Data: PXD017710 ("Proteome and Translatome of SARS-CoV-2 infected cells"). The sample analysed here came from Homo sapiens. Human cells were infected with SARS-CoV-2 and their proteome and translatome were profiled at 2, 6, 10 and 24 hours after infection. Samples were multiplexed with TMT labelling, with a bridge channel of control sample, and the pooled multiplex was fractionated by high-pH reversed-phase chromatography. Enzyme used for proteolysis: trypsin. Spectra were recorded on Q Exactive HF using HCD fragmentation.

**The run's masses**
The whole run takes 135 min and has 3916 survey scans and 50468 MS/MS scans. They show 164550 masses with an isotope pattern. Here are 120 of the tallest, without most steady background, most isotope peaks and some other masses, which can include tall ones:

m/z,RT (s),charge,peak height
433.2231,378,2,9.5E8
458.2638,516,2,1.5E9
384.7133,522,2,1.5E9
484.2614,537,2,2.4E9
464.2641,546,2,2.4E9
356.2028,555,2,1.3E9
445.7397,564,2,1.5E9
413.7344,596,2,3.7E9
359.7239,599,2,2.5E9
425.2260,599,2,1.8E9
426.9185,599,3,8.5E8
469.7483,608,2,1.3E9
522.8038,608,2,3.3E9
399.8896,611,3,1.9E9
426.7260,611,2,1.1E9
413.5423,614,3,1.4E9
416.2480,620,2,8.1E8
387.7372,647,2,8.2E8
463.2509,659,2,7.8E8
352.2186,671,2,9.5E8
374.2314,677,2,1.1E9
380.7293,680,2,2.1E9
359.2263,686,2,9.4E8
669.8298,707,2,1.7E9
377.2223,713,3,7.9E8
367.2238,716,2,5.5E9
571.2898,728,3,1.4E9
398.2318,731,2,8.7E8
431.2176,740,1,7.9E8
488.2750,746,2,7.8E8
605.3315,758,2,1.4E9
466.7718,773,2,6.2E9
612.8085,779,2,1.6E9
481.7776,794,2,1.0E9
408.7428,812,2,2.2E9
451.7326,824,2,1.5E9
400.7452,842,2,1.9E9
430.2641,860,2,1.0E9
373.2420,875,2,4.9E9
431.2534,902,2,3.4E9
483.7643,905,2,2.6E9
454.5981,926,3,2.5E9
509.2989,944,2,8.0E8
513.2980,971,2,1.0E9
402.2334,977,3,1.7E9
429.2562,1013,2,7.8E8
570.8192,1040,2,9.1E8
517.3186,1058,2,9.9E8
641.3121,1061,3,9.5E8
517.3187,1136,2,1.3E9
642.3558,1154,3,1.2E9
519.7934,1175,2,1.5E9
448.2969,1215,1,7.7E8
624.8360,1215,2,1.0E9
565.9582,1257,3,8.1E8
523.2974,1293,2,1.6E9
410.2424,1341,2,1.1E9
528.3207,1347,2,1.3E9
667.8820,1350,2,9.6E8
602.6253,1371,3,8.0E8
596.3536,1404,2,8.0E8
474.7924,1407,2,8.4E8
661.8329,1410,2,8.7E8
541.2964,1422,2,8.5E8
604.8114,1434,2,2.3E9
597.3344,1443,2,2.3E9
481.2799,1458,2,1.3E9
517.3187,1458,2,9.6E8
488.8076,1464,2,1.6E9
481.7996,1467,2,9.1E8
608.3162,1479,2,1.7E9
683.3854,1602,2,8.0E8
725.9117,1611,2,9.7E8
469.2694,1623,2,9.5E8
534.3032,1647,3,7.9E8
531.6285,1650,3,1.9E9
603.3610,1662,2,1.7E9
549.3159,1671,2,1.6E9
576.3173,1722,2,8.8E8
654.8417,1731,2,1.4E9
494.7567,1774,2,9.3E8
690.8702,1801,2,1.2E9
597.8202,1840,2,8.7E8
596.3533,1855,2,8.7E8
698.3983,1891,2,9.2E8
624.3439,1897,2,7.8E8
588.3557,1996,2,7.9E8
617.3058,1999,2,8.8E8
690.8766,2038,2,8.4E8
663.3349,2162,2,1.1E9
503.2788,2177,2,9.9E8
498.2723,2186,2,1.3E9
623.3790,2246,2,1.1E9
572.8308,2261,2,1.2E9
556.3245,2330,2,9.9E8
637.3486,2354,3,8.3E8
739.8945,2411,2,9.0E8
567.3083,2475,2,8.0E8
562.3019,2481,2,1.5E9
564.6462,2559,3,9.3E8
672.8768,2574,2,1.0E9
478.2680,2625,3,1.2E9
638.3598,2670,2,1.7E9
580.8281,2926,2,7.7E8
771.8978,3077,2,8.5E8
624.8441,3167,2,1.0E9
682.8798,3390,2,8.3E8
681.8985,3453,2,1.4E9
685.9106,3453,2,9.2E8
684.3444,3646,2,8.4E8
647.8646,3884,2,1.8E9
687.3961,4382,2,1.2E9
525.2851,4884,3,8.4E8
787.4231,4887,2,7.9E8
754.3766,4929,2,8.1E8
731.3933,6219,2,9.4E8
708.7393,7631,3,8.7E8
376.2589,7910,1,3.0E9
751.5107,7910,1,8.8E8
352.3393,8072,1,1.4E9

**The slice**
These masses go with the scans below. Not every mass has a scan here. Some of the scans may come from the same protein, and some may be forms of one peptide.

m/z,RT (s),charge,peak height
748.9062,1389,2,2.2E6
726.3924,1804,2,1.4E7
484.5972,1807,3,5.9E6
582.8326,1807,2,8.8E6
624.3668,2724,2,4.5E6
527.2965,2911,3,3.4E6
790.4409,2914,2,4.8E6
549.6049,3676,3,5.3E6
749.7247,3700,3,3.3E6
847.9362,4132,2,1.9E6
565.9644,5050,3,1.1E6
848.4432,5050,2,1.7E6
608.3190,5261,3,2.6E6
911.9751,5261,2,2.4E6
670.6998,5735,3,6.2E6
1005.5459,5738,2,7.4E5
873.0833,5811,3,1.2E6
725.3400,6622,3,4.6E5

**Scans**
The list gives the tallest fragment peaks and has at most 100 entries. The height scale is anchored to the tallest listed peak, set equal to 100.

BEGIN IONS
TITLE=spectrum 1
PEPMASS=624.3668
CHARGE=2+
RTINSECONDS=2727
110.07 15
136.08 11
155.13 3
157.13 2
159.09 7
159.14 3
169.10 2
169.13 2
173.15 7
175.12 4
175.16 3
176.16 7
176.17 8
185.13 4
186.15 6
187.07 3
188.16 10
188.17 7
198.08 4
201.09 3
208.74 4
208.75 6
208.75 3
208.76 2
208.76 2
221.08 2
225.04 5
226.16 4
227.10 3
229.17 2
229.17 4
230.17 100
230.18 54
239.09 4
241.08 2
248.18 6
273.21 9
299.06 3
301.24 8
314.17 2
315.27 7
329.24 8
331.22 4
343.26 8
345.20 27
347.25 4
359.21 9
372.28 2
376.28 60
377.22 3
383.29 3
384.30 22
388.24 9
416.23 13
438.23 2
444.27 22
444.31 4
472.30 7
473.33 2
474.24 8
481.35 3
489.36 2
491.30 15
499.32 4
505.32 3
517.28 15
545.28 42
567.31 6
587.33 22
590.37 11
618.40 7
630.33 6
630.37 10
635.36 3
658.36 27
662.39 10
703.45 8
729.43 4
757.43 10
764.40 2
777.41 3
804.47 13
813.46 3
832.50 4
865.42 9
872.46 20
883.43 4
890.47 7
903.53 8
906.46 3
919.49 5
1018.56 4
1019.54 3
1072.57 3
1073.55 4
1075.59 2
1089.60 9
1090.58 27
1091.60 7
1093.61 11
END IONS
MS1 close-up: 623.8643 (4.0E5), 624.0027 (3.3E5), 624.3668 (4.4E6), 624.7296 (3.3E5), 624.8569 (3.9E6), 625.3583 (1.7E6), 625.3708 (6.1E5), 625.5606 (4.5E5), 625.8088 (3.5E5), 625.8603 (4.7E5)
Top hit: [TMT6plex]-DAELVDK[TMT6plex] (99%)
Explained peaks: 230.17 intact tag | 314.17 int(AEL) | 345.20 b1 | 376.28 y1 | 388.24 a2 | 416.23 b2 | 491.30 y2 | 517.28 a3 | 545.28 b3 | 590.37 y3 | 630.37 a4 | 658.36 b4 | 703.45 y4 | 729.43 a5 | 757.43 b5 | 832.50 y5 | 872.46 b6 | 903.53 y6

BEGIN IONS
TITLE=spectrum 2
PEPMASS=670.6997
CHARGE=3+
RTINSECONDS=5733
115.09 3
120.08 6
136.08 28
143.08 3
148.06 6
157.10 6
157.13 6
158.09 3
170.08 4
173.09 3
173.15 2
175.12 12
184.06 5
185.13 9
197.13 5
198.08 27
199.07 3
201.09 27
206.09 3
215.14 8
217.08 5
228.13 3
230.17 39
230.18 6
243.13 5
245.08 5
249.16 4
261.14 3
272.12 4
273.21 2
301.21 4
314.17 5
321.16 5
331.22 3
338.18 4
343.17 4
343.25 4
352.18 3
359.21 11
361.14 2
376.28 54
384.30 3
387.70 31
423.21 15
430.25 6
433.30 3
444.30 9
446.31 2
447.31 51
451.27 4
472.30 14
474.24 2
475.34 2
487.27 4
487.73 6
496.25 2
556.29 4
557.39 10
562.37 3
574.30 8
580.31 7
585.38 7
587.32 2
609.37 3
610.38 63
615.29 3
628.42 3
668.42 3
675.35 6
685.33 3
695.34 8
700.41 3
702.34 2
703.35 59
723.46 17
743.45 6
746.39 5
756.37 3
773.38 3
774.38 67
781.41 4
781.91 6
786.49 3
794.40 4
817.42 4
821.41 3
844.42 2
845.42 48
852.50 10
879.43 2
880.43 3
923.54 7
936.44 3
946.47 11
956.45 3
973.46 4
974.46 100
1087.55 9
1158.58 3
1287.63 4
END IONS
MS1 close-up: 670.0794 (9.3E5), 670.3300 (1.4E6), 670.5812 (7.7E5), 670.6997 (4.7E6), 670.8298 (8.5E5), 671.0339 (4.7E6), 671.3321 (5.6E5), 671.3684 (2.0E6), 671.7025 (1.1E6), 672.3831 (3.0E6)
Top hit: [TMT6plex]-AEGSEAAELAEIYAK[TMT6plex] (99%)
Explained peaks: 115.09 int(AA-CO) | 136.08 imm. Y | 143.08 int(AA) | 157.13 int(LA-CO) | 173.09 int(EA-CO) | 185.13 int(LA) | 199.07 int(SE-H2O) | 201.09 int(EA) | 215.14 int(EL-CO) | 217.08 int(SE) | 230.17 intact tag | 243.13 int(EL) | 272.12 int(EAA) | 273.21 a1 | 301.21 b1 | 314.17 int(AEL) | 376.28 y1 | 430.25 b2 | 447.31 y2 | 487.27 b3 | 556.29 b4-H2O | 574.30 b4 | 610.38 y3 | 675.35 a5 | 685.33 b5-H2O | 703.35 b5 | 723.46 y4 | 746.39 a6 | 756.37 b6-H2O | 774.38 b6 | 817.42 a7 | 845.42 b7 | 852.50 y5 | 923.54 y6 | 946.47 a8 | 956.45 b8-H2O | 974.46 b8 | 1087.55 b9 | 1158.58 b10 | 1287.63 b11

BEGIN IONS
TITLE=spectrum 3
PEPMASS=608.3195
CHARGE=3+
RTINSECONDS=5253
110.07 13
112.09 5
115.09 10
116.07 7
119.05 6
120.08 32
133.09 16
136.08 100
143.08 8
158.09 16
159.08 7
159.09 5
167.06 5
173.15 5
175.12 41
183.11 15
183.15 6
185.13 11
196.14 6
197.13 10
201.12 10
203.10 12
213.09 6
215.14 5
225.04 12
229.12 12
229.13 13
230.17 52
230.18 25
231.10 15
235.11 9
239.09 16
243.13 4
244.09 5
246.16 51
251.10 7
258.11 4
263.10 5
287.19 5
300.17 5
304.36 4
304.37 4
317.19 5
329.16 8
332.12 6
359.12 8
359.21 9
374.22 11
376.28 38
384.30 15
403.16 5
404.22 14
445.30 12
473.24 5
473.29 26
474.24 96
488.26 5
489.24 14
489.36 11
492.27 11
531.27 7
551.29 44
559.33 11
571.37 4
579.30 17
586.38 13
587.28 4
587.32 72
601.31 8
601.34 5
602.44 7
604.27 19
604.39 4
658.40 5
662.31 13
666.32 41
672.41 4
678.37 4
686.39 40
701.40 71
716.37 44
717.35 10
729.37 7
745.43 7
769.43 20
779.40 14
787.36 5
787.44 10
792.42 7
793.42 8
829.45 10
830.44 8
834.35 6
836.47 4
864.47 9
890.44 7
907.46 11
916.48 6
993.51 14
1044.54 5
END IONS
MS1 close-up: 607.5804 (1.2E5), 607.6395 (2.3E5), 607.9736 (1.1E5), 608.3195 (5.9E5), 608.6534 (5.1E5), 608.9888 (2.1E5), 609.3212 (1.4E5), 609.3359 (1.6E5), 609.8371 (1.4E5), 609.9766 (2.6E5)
Top hit: [TMT6plex]-EDIVTEQIDFSAAR (99%)
Explained peaks: 112.09 imm. R-NH3 | 120.08 imm. F | 158.09 y1-NH3 | 175.12 y1 | 229.13 y2-NH3 | 230.17 intact tag | 246.16 y2 | 300.17 y3-NH3 | 317.19 y3 | 359.21 b1 | 404.22 y4 | 474.24 b2 | 551.29 y5 | 559.33 a3 | 587.32 b3 | 658.40 a4 | 666.32 y6 | 686.39 b4 | 769.43 b5-H2O | 779.40 y7 | 787.44 b5 | 890.44 y8-NH3 | 907.46 y8 | 916.48 b6 | 1044.54 b7

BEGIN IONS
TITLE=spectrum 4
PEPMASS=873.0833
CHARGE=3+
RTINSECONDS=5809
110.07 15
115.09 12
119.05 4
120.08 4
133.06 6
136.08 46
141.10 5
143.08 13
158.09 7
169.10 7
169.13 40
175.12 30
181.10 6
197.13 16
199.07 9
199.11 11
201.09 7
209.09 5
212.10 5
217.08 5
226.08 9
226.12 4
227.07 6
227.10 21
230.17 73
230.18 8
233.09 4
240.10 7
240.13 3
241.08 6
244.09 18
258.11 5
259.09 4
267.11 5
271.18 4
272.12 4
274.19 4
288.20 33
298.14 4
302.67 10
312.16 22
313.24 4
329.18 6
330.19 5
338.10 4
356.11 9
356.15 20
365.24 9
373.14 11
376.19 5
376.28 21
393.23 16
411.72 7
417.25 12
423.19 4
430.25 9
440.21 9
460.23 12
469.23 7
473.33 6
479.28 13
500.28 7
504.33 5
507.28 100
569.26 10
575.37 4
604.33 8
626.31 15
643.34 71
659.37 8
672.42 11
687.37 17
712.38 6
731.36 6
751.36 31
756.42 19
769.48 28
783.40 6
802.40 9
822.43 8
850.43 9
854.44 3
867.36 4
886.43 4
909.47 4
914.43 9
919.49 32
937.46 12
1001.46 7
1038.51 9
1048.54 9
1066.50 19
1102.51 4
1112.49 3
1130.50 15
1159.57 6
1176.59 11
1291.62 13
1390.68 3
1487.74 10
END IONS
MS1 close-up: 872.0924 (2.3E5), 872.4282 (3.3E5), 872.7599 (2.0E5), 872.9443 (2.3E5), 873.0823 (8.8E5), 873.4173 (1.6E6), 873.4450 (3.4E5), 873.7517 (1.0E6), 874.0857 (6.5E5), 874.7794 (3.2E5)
Top hit: [TMT6plex]-YNPM[Oxidation]YSEPVDQEYLPEELR (99%)
Explained peaks: 136.08 imm. Y | 158.09 y1-NH3 | 169.13 int(PV-CO) | 175.12 y1 | 197.13 int(PV) | 199.07 int(SE-H2O) | 199.11 int(EP-CO) | 209.09 int(EP-H2O) | 212.10 int(NP) | 217.08 int(SE) | 227.10 int(EP) | 230.17 intact tag | 240.10 int(QE-H2O) | 241.08 int(EE-H2O) | 244.09 int(DQ) | 258.11 int(QE) | 259.09 int(EE) | 271.18 y2-NH3 | 288.20 y2 | 312.16 int(PVD) | 356.15 int(PEE) | 365.24 a1 | 373.14 int(DQE) | 393.23 b1 | 417.25 y3 | 440.21 int(PVDQ) | 469.23 int(LPEE) | 479.28 a2 | 507.28 b2 | 569.26 int(PVDQE) | 604.33 b3 | 626.31 y5-NH3 | 643.34 y5 | 687.37 b4-CH4SO | 751.36 b4 | 756.42 y6 | 850.43 b5-CH4SO | 886.43 a5 | 914.43 b5 | 919.49 y7 | 937.46 b6-CH4SO | 1001.46 b6 | 1048.54 y8 | 1066.50 b7-CH4SO | 1102.51 a7 | 1112.49 b7-H2O | 1130.50 b7 | 1159.57 y9-NH3 | 1176.59 y9 | 1291.62 y10 | 1390.68 y11 | 1487.74 y12

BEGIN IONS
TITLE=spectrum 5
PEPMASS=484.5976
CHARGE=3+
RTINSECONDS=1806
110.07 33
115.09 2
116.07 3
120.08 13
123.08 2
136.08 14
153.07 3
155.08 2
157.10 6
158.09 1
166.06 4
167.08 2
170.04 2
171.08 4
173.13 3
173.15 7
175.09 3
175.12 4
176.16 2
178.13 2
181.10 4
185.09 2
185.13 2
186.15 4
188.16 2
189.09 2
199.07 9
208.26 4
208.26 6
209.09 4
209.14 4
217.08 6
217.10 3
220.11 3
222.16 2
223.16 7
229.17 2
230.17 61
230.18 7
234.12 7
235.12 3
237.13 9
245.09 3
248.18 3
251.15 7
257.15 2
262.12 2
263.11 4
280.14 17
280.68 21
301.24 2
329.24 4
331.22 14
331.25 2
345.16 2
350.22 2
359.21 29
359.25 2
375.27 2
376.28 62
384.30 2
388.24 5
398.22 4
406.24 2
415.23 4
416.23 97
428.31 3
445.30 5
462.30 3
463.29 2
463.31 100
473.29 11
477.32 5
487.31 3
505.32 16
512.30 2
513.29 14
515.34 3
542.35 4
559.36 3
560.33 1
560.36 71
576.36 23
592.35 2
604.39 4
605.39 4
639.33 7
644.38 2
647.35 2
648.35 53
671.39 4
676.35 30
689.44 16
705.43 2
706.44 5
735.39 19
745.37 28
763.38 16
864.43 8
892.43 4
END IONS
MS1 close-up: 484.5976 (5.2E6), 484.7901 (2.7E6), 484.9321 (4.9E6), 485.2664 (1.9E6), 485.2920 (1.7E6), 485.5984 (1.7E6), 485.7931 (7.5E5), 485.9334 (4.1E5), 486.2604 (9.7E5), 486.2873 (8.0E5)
Top hit: [TMT6plex]-EGPYSEPSK[TMT6plex] (99%)
Explained peaks: 136.08 imm. Y | 155.08 int(GP) | 157.10 int(PS-CO) | 167.08 int(PS-H2O) | 185.09 int(PS) | 189.09 int(SE-CO) | 199.07 int(SE-H2O) | 217.08 int(SE) | 223.16 y2-H2O 2+ | 230.17 intact tag | 280.68 y3 2+ | 331.22 a1 | 359.21 b1 | 359.25 y1-NH3 | 376.28 y1 | 388.24 a2 | 398.22 b2-H2O | 416.23 b2 | 445.30 y2-H2O | 463.31 y2 | 513.29 b3 | 542.35 y3-H2O | 560.36 y3 | 648.35 a4 | 671.39 y4-H2O | 676.35 b4 | 735.39 a5 | 745.37 b5-H2O | 763.38 b5 | 864.43 a6 | 892.43 b6

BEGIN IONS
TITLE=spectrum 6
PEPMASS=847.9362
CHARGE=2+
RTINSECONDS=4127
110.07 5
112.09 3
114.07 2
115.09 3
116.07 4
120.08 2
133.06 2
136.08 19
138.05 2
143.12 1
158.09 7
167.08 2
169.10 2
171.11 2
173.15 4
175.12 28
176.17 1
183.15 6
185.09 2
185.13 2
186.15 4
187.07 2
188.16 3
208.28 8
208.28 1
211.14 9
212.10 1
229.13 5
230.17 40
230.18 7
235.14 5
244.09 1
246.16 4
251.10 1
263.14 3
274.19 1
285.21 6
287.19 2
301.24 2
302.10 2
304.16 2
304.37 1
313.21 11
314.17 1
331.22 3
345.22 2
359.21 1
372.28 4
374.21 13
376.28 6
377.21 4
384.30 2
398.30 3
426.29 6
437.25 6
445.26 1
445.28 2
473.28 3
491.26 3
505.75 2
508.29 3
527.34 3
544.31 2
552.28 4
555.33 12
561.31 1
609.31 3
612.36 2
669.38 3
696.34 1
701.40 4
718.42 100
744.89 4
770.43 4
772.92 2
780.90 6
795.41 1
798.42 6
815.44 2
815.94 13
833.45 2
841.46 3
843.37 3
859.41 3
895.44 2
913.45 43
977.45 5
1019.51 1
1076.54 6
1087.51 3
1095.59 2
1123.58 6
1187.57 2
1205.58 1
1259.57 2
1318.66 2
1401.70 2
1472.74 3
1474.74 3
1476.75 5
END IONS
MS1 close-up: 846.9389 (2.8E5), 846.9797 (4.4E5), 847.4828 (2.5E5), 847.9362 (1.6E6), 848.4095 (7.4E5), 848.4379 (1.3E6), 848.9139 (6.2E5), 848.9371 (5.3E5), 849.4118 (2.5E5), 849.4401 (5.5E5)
Top hit: [TMT6plex]-M[Oxidation]LEGGEDPLYVAR (99%)
Explained peaks: 112.09 imm. R-NH3 | 136.08 imm. Y | 158.09 y1-NH3 | 175.12 y1 | 229.13 y2-NH3 | 230.17 intact tag | 244.09 int(EGG) | 246.16 y2 | 302.10 int(GED) | 345.22 y3 | 374.21 int(PLY) | 377.21 b1 | 426.29 b2-CH4SO | 473.28 int(PLYV) | 491.26 y4-NH3 | 508.29 y4 | 544.31 int(PLYVA) | 555.33 b3-CH4SO | 612.36 b4-CH4SO | 669.38 b5-CH4SO | 701.40 y6-NH3 | 718.42 y6 | 798.42 b6-CH4SO | 815.44 y7-H2O | 815.94 precursor-CH4SO 2+ | 833.45 y7 | 913.45 b7-CH4SO | 977.45 b7 | 1019.51 y9 | 1076.54 y10 | 1123.58 b9-CH4SO | 1187.57 b9 | 1205.58 y11 | 1318.66 y12
Probably co-isolated: [TMT6plex]-TYDSYLGDDYVR/2 at m/z 848.41, with 274.19 y2 | 437.25 y3 | 552.28 y4 | 609.31 b3 | 696.34 b4 | 859.41 b5 | 1087.51 y9

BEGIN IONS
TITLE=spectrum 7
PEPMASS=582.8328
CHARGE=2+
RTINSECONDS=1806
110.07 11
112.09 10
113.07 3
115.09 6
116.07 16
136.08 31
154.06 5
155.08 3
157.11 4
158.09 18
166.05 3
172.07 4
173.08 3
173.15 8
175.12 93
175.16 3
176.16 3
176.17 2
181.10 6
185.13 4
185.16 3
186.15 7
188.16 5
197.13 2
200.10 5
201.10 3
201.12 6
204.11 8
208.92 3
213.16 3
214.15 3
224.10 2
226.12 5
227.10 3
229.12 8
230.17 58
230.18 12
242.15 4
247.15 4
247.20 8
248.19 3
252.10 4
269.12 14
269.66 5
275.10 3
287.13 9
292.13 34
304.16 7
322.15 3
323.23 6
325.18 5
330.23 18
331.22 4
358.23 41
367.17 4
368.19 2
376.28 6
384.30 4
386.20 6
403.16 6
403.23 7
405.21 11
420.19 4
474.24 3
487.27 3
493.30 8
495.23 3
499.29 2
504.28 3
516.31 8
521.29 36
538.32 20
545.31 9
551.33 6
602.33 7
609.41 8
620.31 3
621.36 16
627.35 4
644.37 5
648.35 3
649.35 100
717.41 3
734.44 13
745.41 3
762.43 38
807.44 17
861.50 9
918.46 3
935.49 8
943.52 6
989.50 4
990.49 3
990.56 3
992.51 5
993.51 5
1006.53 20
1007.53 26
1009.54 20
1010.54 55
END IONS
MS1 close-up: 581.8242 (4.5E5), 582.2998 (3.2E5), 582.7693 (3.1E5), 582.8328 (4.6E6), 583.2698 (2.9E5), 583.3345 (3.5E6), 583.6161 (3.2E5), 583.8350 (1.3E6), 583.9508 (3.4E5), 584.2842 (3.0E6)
Top hit: [TMT6plex]-QYQIVER (99%)
Explained peaks: 112.09 imm. R-NH3 | 136.08 imm. Y | 157.11 y1-H2O | 158.09 y1-NH3 | 175.12 y1 | 185.16 int(IV-CO) | 201.12 int(VE-CO) | 213.16 int(IV) | 214.15 int(QI-CO) | 229.12 int(VE) | 230.17 intact tag | 242.15 int(QI) | 287.13 y2-NH3 | 292.13 int(YQ) | 304.16 y2 | 330.23 a1 | 358.23 b1 | 386.20 y3-NH3 | 403.23 y3 | 405.21 int(YQI) | 493.30 a2 | 499.29 y4-NH3 | 504.28 int(YQIV) | 516.31 y4 | 521.29 b2 | 621.36 a3 | 627.35 y5-NH3 | 644.37 y5 | 649.35 b3 | 734.44 a4 | 745.41 b4-NH3 | 762.43 b4 | 807.44 y6 | 861.50 b5

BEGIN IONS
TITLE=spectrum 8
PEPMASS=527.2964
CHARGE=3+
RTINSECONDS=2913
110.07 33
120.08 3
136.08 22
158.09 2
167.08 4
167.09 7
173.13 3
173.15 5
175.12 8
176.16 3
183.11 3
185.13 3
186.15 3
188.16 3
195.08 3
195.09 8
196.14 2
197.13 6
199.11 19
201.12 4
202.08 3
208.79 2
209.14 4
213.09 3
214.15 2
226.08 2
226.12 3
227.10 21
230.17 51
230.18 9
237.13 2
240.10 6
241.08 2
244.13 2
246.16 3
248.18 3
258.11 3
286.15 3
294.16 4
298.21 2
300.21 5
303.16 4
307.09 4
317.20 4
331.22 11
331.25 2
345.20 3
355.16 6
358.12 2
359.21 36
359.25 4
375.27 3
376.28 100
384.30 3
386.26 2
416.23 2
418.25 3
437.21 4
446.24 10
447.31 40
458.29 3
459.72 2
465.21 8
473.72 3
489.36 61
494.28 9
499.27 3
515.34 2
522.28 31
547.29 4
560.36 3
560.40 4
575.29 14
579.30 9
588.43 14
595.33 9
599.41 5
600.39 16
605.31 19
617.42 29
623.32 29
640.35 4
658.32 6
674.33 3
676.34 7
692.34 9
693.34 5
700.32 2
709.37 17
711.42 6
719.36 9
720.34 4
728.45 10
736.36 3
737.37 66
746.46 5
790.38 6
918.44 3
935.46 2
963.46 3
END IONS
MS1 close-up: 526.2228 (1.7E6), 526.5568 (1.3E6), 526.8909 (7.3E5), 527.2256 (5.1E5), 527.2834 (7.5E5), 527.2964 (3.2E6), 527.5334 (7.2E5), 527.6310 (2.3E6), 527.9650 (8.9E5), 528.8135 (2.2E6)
Top hit: [TMT6plex]-EYTNPEQIK[TMT6plex] (99%)
Explained peaks: 136.08 imm. Y | 199.11 int(PE-CO) | 227.10 int(PE) | 230.17 intact tag | 240.10 int(EQ-H2O) | 258.11 int(EQ) | 331.22 a1 | 355.16 int(PEQ) | 359.21 b1 | 359.25 y1-NH3 | 376.28 y1 | 489.36 y2 | 494.28 a2 | 522.28 b2 | 595.33 a3 | 599.41 y3-H2O | 600.39 y3-NH3 | 605.31 b3-H2O | 617.42 y3 | 623.32 b3 | 709.37 a4 | 719.36 b4-H2O | 720.34 b4-NH3 | 728.45 y4-H2O | 737.37 b4 | 746.46 y4 | 935.46 a6 | 963.46 b6

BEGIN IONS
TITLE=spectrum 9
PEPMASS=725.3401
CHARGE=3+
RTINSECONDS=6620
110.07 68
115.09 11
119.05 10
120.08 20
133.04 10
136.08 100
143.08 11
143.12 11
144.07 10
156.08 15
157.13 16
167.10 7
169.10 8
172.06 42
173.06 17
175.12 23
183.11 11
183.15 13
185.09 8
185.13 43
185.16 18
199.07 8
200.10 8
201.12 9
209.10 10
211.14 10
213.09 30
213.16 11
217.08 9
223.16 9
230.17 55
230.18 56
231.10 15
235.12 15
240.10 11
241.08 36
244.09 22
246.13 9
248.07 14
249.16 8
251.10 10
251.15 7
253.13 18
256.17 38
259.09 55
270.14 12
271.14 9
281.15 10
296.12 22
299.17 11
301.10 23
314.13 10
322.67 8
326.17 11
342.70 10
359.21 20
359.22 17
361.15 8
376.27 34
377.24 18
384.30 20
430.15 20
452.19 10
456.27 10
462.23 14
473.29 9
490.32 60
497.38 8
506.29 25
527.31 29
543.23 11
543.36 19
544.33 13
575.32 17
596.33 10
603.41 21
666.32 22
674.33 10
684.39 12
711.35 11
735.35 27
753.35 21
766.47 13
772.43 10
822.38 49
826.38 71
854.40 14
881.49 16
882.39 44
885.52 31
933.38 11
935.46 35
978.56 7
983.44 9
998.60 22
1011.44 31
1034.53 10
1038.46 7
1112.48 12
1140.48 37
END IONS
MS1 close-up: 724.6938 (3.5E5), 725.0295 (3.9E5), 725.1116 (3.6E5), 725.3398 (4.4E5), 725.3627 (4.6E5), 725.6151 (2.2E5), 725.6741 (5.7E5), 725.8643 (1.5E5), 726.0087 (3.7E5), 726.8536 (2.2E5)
Top hit: not identified

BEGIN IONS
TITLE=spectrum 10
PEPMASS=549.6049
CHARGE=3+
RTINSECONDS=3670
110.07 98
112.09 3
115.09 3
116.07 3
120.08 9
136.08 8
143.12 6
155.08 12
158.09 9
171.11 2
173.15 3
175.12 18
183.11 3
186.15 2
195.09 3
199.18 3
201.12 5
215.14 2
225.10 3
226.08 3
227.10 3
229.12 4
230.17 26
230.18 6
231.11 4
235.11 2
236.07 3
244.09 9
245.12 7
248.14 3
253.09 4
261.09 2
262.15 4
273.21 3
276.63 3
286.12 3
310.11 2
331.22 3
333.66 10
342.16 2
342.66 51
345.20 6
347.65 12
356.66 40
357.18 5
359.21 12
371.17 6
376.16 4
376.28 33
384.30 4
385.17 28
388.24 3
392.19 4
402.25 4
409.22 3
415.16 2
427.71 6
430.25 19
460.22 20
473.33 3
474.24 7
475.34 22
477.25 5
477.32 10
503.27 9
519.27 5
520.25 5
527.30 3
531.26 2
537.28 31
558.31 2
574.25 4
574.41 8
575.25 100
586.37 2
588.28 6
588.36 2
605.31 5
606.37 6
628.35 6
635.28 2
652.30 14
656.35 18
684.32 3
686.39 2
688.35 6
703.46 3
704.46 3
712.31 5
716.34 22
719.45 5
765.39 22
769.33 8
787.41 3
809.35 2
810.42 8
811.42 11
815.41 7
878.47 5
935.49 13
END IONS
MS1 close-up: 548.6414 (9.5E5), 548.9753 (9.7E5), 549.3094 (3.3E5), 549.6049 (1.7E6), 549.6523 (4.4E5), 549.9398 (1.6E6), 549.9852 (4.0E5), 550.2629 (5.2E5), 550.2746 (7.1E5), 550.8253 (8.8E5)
Top hit: [TMT6plex]-DDDHGILDQFSR (99%)
Explained peaks: 110.07 imm. H | 112.09 imm. R-NH3 | 120.08 imm. F | 143.12 int(GI-CO) | 158.09 y1-NH3 | 171.11 int(GI) | 175.12 y1 | 195.09 int(HG) | 201.12 int(LD-CO) | 225.10 int(DH-CO) | 229.12 int(LD) | 230.17 intact tag | 235.11 int(FS) | 244.09 int(DQ) | 245.12 y2-NH3 | 253.09 int(DH) | 262.15 y2 | 310.11 int(DHG) | 345.20 b1 | 347.65 b4-H2O 2+ | 356.66 b4 2+ | 357.18 int(LDQ) | 376.16 b5-H2O 2+ | 385.17 b5 2+ | 392.19 y3-NH3 | 409.22 y3 | 460.22 b2 | 519.27 y4-H2O | 520.25 y4-NH3 | 537.28 y4 | 575.25 b3 | 635.28 y5-NH3 | 652.30 y5 | 684.32 a4 | 712.31 b4 | 765.39 y6 | 769.33 b5 | 878.47 y7 | 935.49 y8
Probably co-isolated: [TMT6plex]-EAPEPGMEVVK[TMT6plex]/3 at m/z 548.64, with 376.28 y1 | 430.25 b2 | 475.34 y2 | 527.30 b3 | 574.41 y3 | 656.35 b4 | 703.46 y4 | 810.42 b6

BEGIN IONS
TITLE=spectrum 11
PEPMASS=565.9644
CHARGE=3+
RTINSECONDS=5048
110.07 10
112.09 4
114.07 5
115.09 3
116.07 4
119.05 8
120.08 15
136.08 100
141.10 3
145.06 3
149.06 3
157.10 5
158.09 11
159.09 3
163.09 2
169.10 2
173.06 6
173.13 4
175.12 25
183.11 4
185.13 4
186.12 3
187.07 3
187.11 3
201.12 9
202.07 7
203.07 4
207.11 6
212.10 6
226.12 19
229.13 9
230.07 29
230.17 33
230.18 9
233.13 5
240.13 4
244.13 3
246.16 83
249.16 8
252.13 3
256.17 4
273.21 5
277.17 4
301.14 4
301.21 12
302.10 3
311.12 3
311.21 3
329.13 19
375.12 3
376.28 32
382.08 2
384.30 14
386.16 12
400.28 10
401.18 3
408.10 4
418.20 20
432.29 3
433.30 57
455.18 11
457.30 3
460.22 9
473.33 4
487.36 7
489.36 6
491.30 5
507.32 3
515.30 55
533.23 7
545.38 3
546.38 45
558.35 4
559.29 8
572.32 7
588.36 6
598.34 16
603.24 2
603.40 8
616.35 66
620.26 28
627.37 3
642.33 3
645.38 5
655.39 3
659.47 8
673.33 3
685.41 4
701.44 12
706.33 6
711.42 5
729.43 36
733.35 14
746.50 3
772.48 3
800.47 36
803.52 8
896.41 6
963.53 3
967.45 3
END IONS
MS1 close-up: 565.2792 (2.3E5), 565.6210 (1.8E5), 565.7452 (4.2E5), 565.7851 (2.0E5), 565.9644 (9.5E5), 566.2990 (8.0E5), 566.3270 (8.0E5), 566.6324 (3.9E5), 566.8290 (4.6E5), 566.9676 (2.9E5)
Top hit: [TMT6plex]-AVDTLAYLSDGDAR (99%)
Explained peaks: 112.09 imm. R-NH3 | 136.08 imm. Y | 145.06 int(DG-CO) | 158.09 y1-NH3 | 173.06 int(DG) | 173.13 int(LS-CO) | 175.12 y1 | 183.11 int(LS-H2O) | 185.13 int(LA) | 187.07 int(DA) | 201.12 int(LS) | 203.07 int(SD) | 229.13 y2-NH3 | 230.17 intact tag | 246.16 y2 | 273.21 a1 | 301.21 b1 | 375.12 int(SDGD) | 400.28 b2 | 401.18 y4-NH3 | 418.20 y4 | 515.30 b3 | 533.23 y5 | 588.36 a4 | 598.34 b4-H2O | 603.24 y6-NH3 | 616.35 b4 | 620.26 y6 | 701.44 a5 | 711.42 b5-H2O | 729.43 b5 | 733.35 y7 | 772.48 a6 | 800.47 b6 | 896.41 y8 | 963.53 b7 | 967.45 y9

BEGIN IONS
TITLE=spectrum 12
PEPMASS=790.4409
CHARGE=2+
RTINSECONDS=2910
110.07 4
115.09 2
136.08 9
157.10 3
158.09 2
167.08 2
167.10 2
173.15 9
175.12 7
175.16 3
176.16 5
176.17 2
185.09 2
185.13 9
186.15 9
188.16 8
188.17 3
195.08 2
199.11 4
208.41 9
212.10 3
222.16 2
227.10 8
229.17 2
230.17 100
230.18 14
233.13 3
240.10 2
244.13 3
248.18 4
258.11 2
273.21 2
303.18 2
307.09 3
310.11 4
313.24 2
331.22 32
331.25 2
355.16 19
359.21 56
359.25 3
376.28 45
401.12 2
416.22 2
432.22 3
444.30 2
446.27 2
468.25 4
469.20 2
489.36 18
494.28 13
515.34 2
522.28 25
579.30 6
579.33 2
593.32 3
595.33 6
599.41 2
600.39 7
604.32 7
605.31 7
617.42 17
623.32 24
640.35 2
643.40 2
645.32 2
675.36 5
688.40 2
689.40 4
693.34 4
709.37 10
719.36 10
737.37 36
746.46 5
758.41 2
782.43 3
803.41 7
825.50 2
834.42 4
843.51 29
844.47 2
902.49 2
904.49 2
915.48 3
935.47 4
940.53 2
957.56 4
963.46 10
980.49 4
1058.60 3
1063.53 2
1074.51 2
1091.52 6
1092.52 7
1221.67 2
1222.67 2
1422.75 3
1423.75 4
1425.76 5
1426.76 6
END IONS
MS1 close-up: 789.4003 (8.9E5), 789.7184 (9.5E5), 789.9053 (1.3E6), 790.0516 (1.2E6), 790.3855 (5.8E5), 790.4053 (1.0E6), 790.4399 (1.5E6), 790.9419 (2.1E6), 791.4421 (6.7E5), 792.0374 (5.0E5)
The same neutral mass as scan 8, at another charge and at about the same time. The peaks in common include scan 8's b2, b3, b4, b6, y1, y2, y3 and y4.
Top hit: [TMT6plex]-EYTNPEQIK[TMT6plex] (99%)
Explained peaks: 136.08 imm. Y | 199.11 int(PE-CO) | 212.10 int(NP) | 227.10 int(PE) | 230.17 intact tag | 240.10 int(EQ-H2O) | 258.11 int(EQ) | 331.22 a1 | 355.16 int(PEQ) | 359.21 b1 | 359.25 y1-NH3 | 376.28 y1 | 468.25 int(PEQI) | 469.20 int(NPEQ) | 489.36 y2 | 494.28 a2 | 522.28 b2 | 595.33 a3 | 599.41 y3-H2O | 600.39 y3-NH3 | 605.31 b3-H2O | 617.42 y3 | 623.32 b3 | 709.37 a4 | 719.36 b4-H2O | 737.37 b4 | 746.46 y4 | 825.50 y5-H2O | 834.42 b5 | 843.51 y5 | 935.47 a6 | 940.53 y6-NH3 | 957.56 y6 | 963.46 b6 | 1058.60 y7 | 1063.53 a7 | 1091.52 b7 | 1092.52 b7 isotope | 1221.67 y8 | 1222.67 y8 isotope

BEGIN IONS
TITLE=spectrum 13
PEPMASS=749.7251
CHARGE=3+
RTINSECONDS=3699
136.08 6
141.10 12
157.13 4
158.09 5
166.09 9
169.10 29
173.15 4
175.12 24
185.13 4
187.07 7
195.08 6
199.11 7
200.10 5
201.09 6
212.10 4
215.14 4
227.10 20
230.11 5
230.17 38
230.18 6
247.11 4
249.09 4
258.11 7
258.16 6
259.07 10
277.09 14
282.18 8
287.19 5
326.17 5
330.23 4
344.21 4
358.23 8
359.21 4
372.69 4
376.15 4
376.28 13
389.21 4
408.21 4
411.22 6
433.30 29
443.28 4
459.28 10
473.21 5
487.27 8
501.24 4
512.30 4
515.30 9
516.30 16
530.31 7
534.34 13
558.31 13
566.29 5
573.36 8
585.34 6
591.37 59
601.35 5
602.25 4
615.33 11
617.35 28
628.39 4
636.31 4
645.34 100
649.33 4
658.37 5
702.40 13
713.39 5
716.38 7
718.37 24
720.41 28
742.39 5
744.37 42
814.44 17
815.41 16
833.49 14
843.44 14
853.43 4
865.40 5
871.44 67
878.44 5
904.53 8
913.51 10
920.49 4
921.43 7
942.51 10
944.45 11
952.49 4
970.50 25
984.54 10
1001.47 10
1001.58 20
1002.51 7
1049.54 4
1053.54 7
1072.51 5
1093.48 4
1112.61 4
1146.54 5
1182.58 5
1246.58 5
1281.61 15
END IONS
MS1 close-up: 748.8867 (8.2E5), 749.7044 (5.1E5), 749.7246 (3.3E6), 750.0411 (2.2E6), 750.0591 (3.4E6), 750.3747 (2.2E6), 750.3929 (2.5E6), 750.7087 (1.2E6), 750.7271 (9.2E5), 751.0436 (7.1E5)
Top hit: [TMT6plex]-GATGEPEVM[Oxidation]EPALEGTGK[TMT6plex] (99%)
Explained peaks: 141.10 int(PA-CO) | 157.13 int(AL-CO) | 169.10 int(PA) | 185.13 int(AL) | 187.07 int(GE) | 199.11 int(EP-CO) | 212.10 int(ATG-H2O) | 227.10 int(EP) | 230.11 int(ATG) | 230.17 intact tag | 247.11 int(VM[Oxidation]) | 249.09 int(M[Oxidation]E-CO) | 259.07 int(M[Oxidation]E-H2O) | 277.09 int(M[Oxidation]E) | 282.18 int(PAL) | 287.19 b1 | 326.17 int(PEV) | 330.23 a2 | 358.23 b2 | 376.15 int(EVM[Oxidation]) | 376.28 y1 | 411.22 int(EPAL) | 433.30 y2 | 459.28 b3 | 473.21 int(PEVM[Oxidation]) | 516.30 b4 | 534.34 y3 | 573.36 y4-H2O | 591.37 y4 | 602.25 int(PEVM[Oxidation]E) | 617.35 a5 | 645.34 b5 | 702.40 y5-H2O | 720.41 y5 | 742.39 b6 | 833.49 y6 | 843.44 a7 | 853.43 b7-H2O | 871.44 b7 | 904.53 y7 | 942.51 a8 | 952.49 b8-H2O | 970.50 b8 | 1001.58 y8 | 1053.54 b9-CH4SO | 1112.61 y9-H2O | 1182.58 b10-CH4SO | 1246.58 b10
Probably co-isolated: [TMT6plex]-NVSAGTQDVPSPPSDYVER/3 at m/z 749.71, with 175.12 y1 | 443.28 b2 | 530.31 b3 | 566.29 y4 | 601.35 b4 | 658.37 b5 | 865.40 y7 | 1002.51 b8 | 1146.54 y10

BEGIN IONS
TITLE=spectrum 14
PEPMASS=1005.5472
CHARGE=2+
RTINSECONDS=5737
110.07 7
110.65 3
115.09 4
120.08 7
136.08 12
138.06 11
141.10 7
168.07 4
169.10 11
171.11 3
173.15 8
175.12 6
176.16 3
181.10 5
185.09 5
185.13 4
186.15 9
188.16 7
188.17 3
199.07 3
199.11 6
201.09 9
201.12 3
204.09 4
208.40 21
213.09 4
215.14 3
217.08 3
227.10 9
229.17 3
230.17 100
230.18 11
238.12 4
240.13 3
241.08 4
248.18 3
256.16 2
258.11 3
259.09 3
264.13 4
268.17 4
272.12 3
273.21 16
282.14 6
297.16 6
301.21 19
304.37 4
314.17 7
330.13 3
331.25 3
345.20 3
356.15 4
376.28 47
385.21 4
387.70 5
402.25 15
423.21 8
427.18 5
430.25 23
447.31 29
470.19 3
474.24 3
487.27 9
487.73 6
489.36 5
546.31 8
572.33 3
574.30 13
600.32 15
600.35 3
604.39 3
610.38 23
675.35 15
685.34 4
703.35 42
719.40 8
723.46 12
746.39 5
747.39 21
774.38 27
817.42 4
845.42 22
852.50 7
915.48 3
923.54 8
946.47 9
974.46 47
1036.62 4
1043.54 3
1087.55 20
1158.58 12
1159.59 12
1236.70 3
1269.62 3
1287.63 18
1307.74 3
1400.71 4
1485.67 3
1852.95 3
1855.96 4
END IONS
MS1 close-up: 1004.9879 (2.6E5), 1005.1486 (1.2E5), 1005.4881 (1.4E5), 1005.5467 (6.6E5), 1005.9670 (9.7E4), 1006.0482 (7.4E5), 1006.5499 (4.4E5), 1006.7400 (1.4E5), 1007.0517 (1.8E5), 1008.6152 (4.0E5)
The same neutral mass as scan 2, in a different charge state and at about the same time. Shared peaks include that scan's b10, b11, y1, y2, y3, y4, y5 and y6.
Top hit: [TMT6plex]-AEGSEAAELAEIYAK[TMT6plex] (99%)
Explained peaks: 136.08 imm. Y | 185.13 int(LA) | 199.07 int(SE-H2O) | 201.09 int(EA) | 217.08 int(SE) | 230.17 intact tag | 272.12 int(EAA) | 273.21 a1 | 301.21 b1 | 314.17 int(AEL) | 376.28 y1 | 385.21 int(AAEL) | 402.25 a2 | 430.25 b2 | 447.31 y2 | 487.27 b3 | 546.31 a4 | 574.30 b4 | 610.38 y3 | 675.35 a5 | 685.34 b5-H2O | 703.35 b5 | 723.46 y4 | 746.39 a6 | 774.38 b6 | 817.42 a7 | 845.42 b7 | 852.50 y5 | 923.54 y6 | 946.47 a8 | 974.46 b8 | 1036.62 y7 | 1087.55 b9 | 1158.58 b10 | 1159.59 b10 isotope | 1236.70 y9 | 1269.62 b11-H2O | 1287.63 b11 | 1307.74 y10 | 1400.71 b12

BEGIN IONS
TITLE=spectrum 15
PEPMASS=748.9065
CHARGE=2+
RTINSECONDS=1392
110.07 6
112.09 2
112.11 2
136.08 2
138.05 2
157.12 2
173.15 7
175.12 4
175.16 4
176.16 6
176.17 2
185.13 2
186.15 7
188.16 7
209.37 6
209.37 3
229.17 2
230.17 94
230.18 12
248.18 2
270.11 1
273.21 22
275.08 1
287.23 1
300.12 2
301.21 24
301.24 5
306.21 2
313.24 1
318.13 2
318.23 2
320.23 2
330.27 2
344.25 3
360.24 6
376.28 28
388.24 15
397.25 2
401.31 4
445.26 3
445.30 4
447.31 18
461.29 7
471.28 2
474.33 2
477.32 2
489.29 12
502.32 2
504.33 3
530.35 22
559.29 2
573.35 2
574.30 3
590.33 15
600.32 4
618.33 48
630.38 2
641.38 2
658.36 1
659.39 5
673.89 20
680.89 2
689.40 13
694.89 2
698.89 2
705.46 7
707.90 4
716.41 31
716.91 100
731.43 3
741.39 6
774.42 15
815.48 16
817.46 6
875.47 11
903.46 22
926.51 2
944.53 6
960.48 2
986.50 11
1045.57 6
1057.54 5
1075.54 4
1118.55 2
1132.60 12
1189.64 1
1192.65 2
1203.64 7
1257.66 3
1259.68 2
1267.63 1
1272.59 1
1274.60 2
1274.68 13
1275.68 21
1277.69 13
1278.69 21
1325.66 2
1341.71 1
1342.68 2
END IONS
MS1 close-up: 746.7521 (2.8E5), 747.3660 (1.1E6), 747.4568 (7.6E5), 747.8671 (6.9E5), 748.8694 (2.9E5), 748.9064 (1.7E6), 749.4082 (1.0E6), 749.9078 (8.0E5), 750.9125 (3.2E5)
Top hit: [TMT6plex]-ASTEVGEM[Oxidation]AK[TMT6plex] (99%)
Explained peaks: 230.17 intact tag | 273.21 a1 | 300.12 int(STE-H2O) | 301.21 b1 | 318.13 int(STE) | 360.24 a2 | 376.28 y1 | 388.24 b2 | 447.31 y2 | 461.29 a3 | 471.28 b3-H2O | 489.29 b3 | 530.35 y3-CH4SO | 590.33 a4 | 600.32 b4-H2O | 618.33 b4 | 659.39 y4-CH4SO | 716.41 y5-CH4SO | 716.91 precursor-CH4SO 2+ | 774.42 b6 | 815.48 y6-CH4SO | 875.47 a7 | 903.46 b7 | 944.53 y7-CH4SO | 986.50 b8-CH4SO | 1045.57 y8-CH4SO | 1057.54 b9-CH4SO | 1132.60 y9-CH4SO

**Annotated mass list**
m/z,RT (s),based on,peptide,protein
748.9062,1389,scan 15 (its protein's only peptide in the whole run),[TMT6plex]-ASTEVGEM[Oxidation]AK[TMT6plex],AK4 (rests on one peptide)
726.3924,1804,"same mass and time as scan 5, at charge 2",[TMT6plex]-EGPYSEPSK[TMT6plex],PALM2AKAP2
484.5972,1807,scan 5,[TMT6plex]-EGPYSEPSK[TMT6plex],PALM2AKAP2
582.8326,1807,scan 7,[TMT6plex]-QYQIVER,CHD1 (or a close relative)
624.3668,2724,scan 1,[TMT6plex]-DAELVDK[TMT6plex],CHD1 (or a close relative)
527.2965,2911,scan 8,[TMT6plex]-EYTNPEQIK[TMT6plex],CHD1
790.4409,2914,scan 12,[TMT6plex]-EYTNPEQIK[TMT6plex],CHD1
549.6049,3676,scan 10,[TMT6plex]-DDDHGILDQFSR,PALM2AKAP2
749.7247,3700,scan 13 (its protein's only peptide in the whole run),[TMT6plex]-GATGEPEVM[Oxidation]EPALEGTGK[TMT6plex],NOL6 (rests on one peptide)
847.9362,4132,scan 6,[TMT6plex]-M[Oxidation]LEGGEDPLYVAR,WRNIP1
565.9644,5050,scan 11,[TMT6plex]-AVDTLAYLSDGDAR,WRNIP1
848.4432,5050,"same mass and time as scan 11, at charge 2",[TMT6plex]-AVDTLAYLSDGDAR,WRNIP1
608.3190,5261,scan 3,[TMT6plex]-EDIVTEQIDFSAAR,PALM2AKAP2
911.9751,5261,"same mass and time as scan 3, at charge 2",[TMT6plex]-EDIVTEQIDFSAAR,PALM2AKAP2
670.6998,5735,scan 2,[TMT6plex]-AEGSEAAELAEIYAK[TMT6plex],ABCF3
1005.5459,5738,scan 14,[TMT6plex]-AEGSEAAELAEIYAK[TMT6plex],ABCF3
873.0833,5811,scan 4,[TMT6plex]-YNPM[Oxidation]YSEPVDQEYLPEELR,WRNIP1
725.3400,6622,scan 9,not assigned,-

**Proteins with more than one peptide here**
- Scans 1, 7, 8 and 12: 3 peptides of Chromodomain-helicase-DNA-binding protein 1 (CHD1, O14646). These scans cover residues 387-393, 1154-1160 and 1464-1472 of its 1710 residues. 2 of the peptides could also come from a close relative.
- Scans 3, 5 and 10: 3 peptides of PALM2-AKAP2 fusion protein (PALM2AKAP2, Q9Y2D5). These scans cover residues 545-558, 646-654 and 680-691 of its 1103 residues.
- Scans 4, 6 and 11: 3 peptides of ATPase WRNIP1 (WRNIP1, Q96S55). These scans cover residues 428-441, 525-537 and 637-655 of its 665 residues.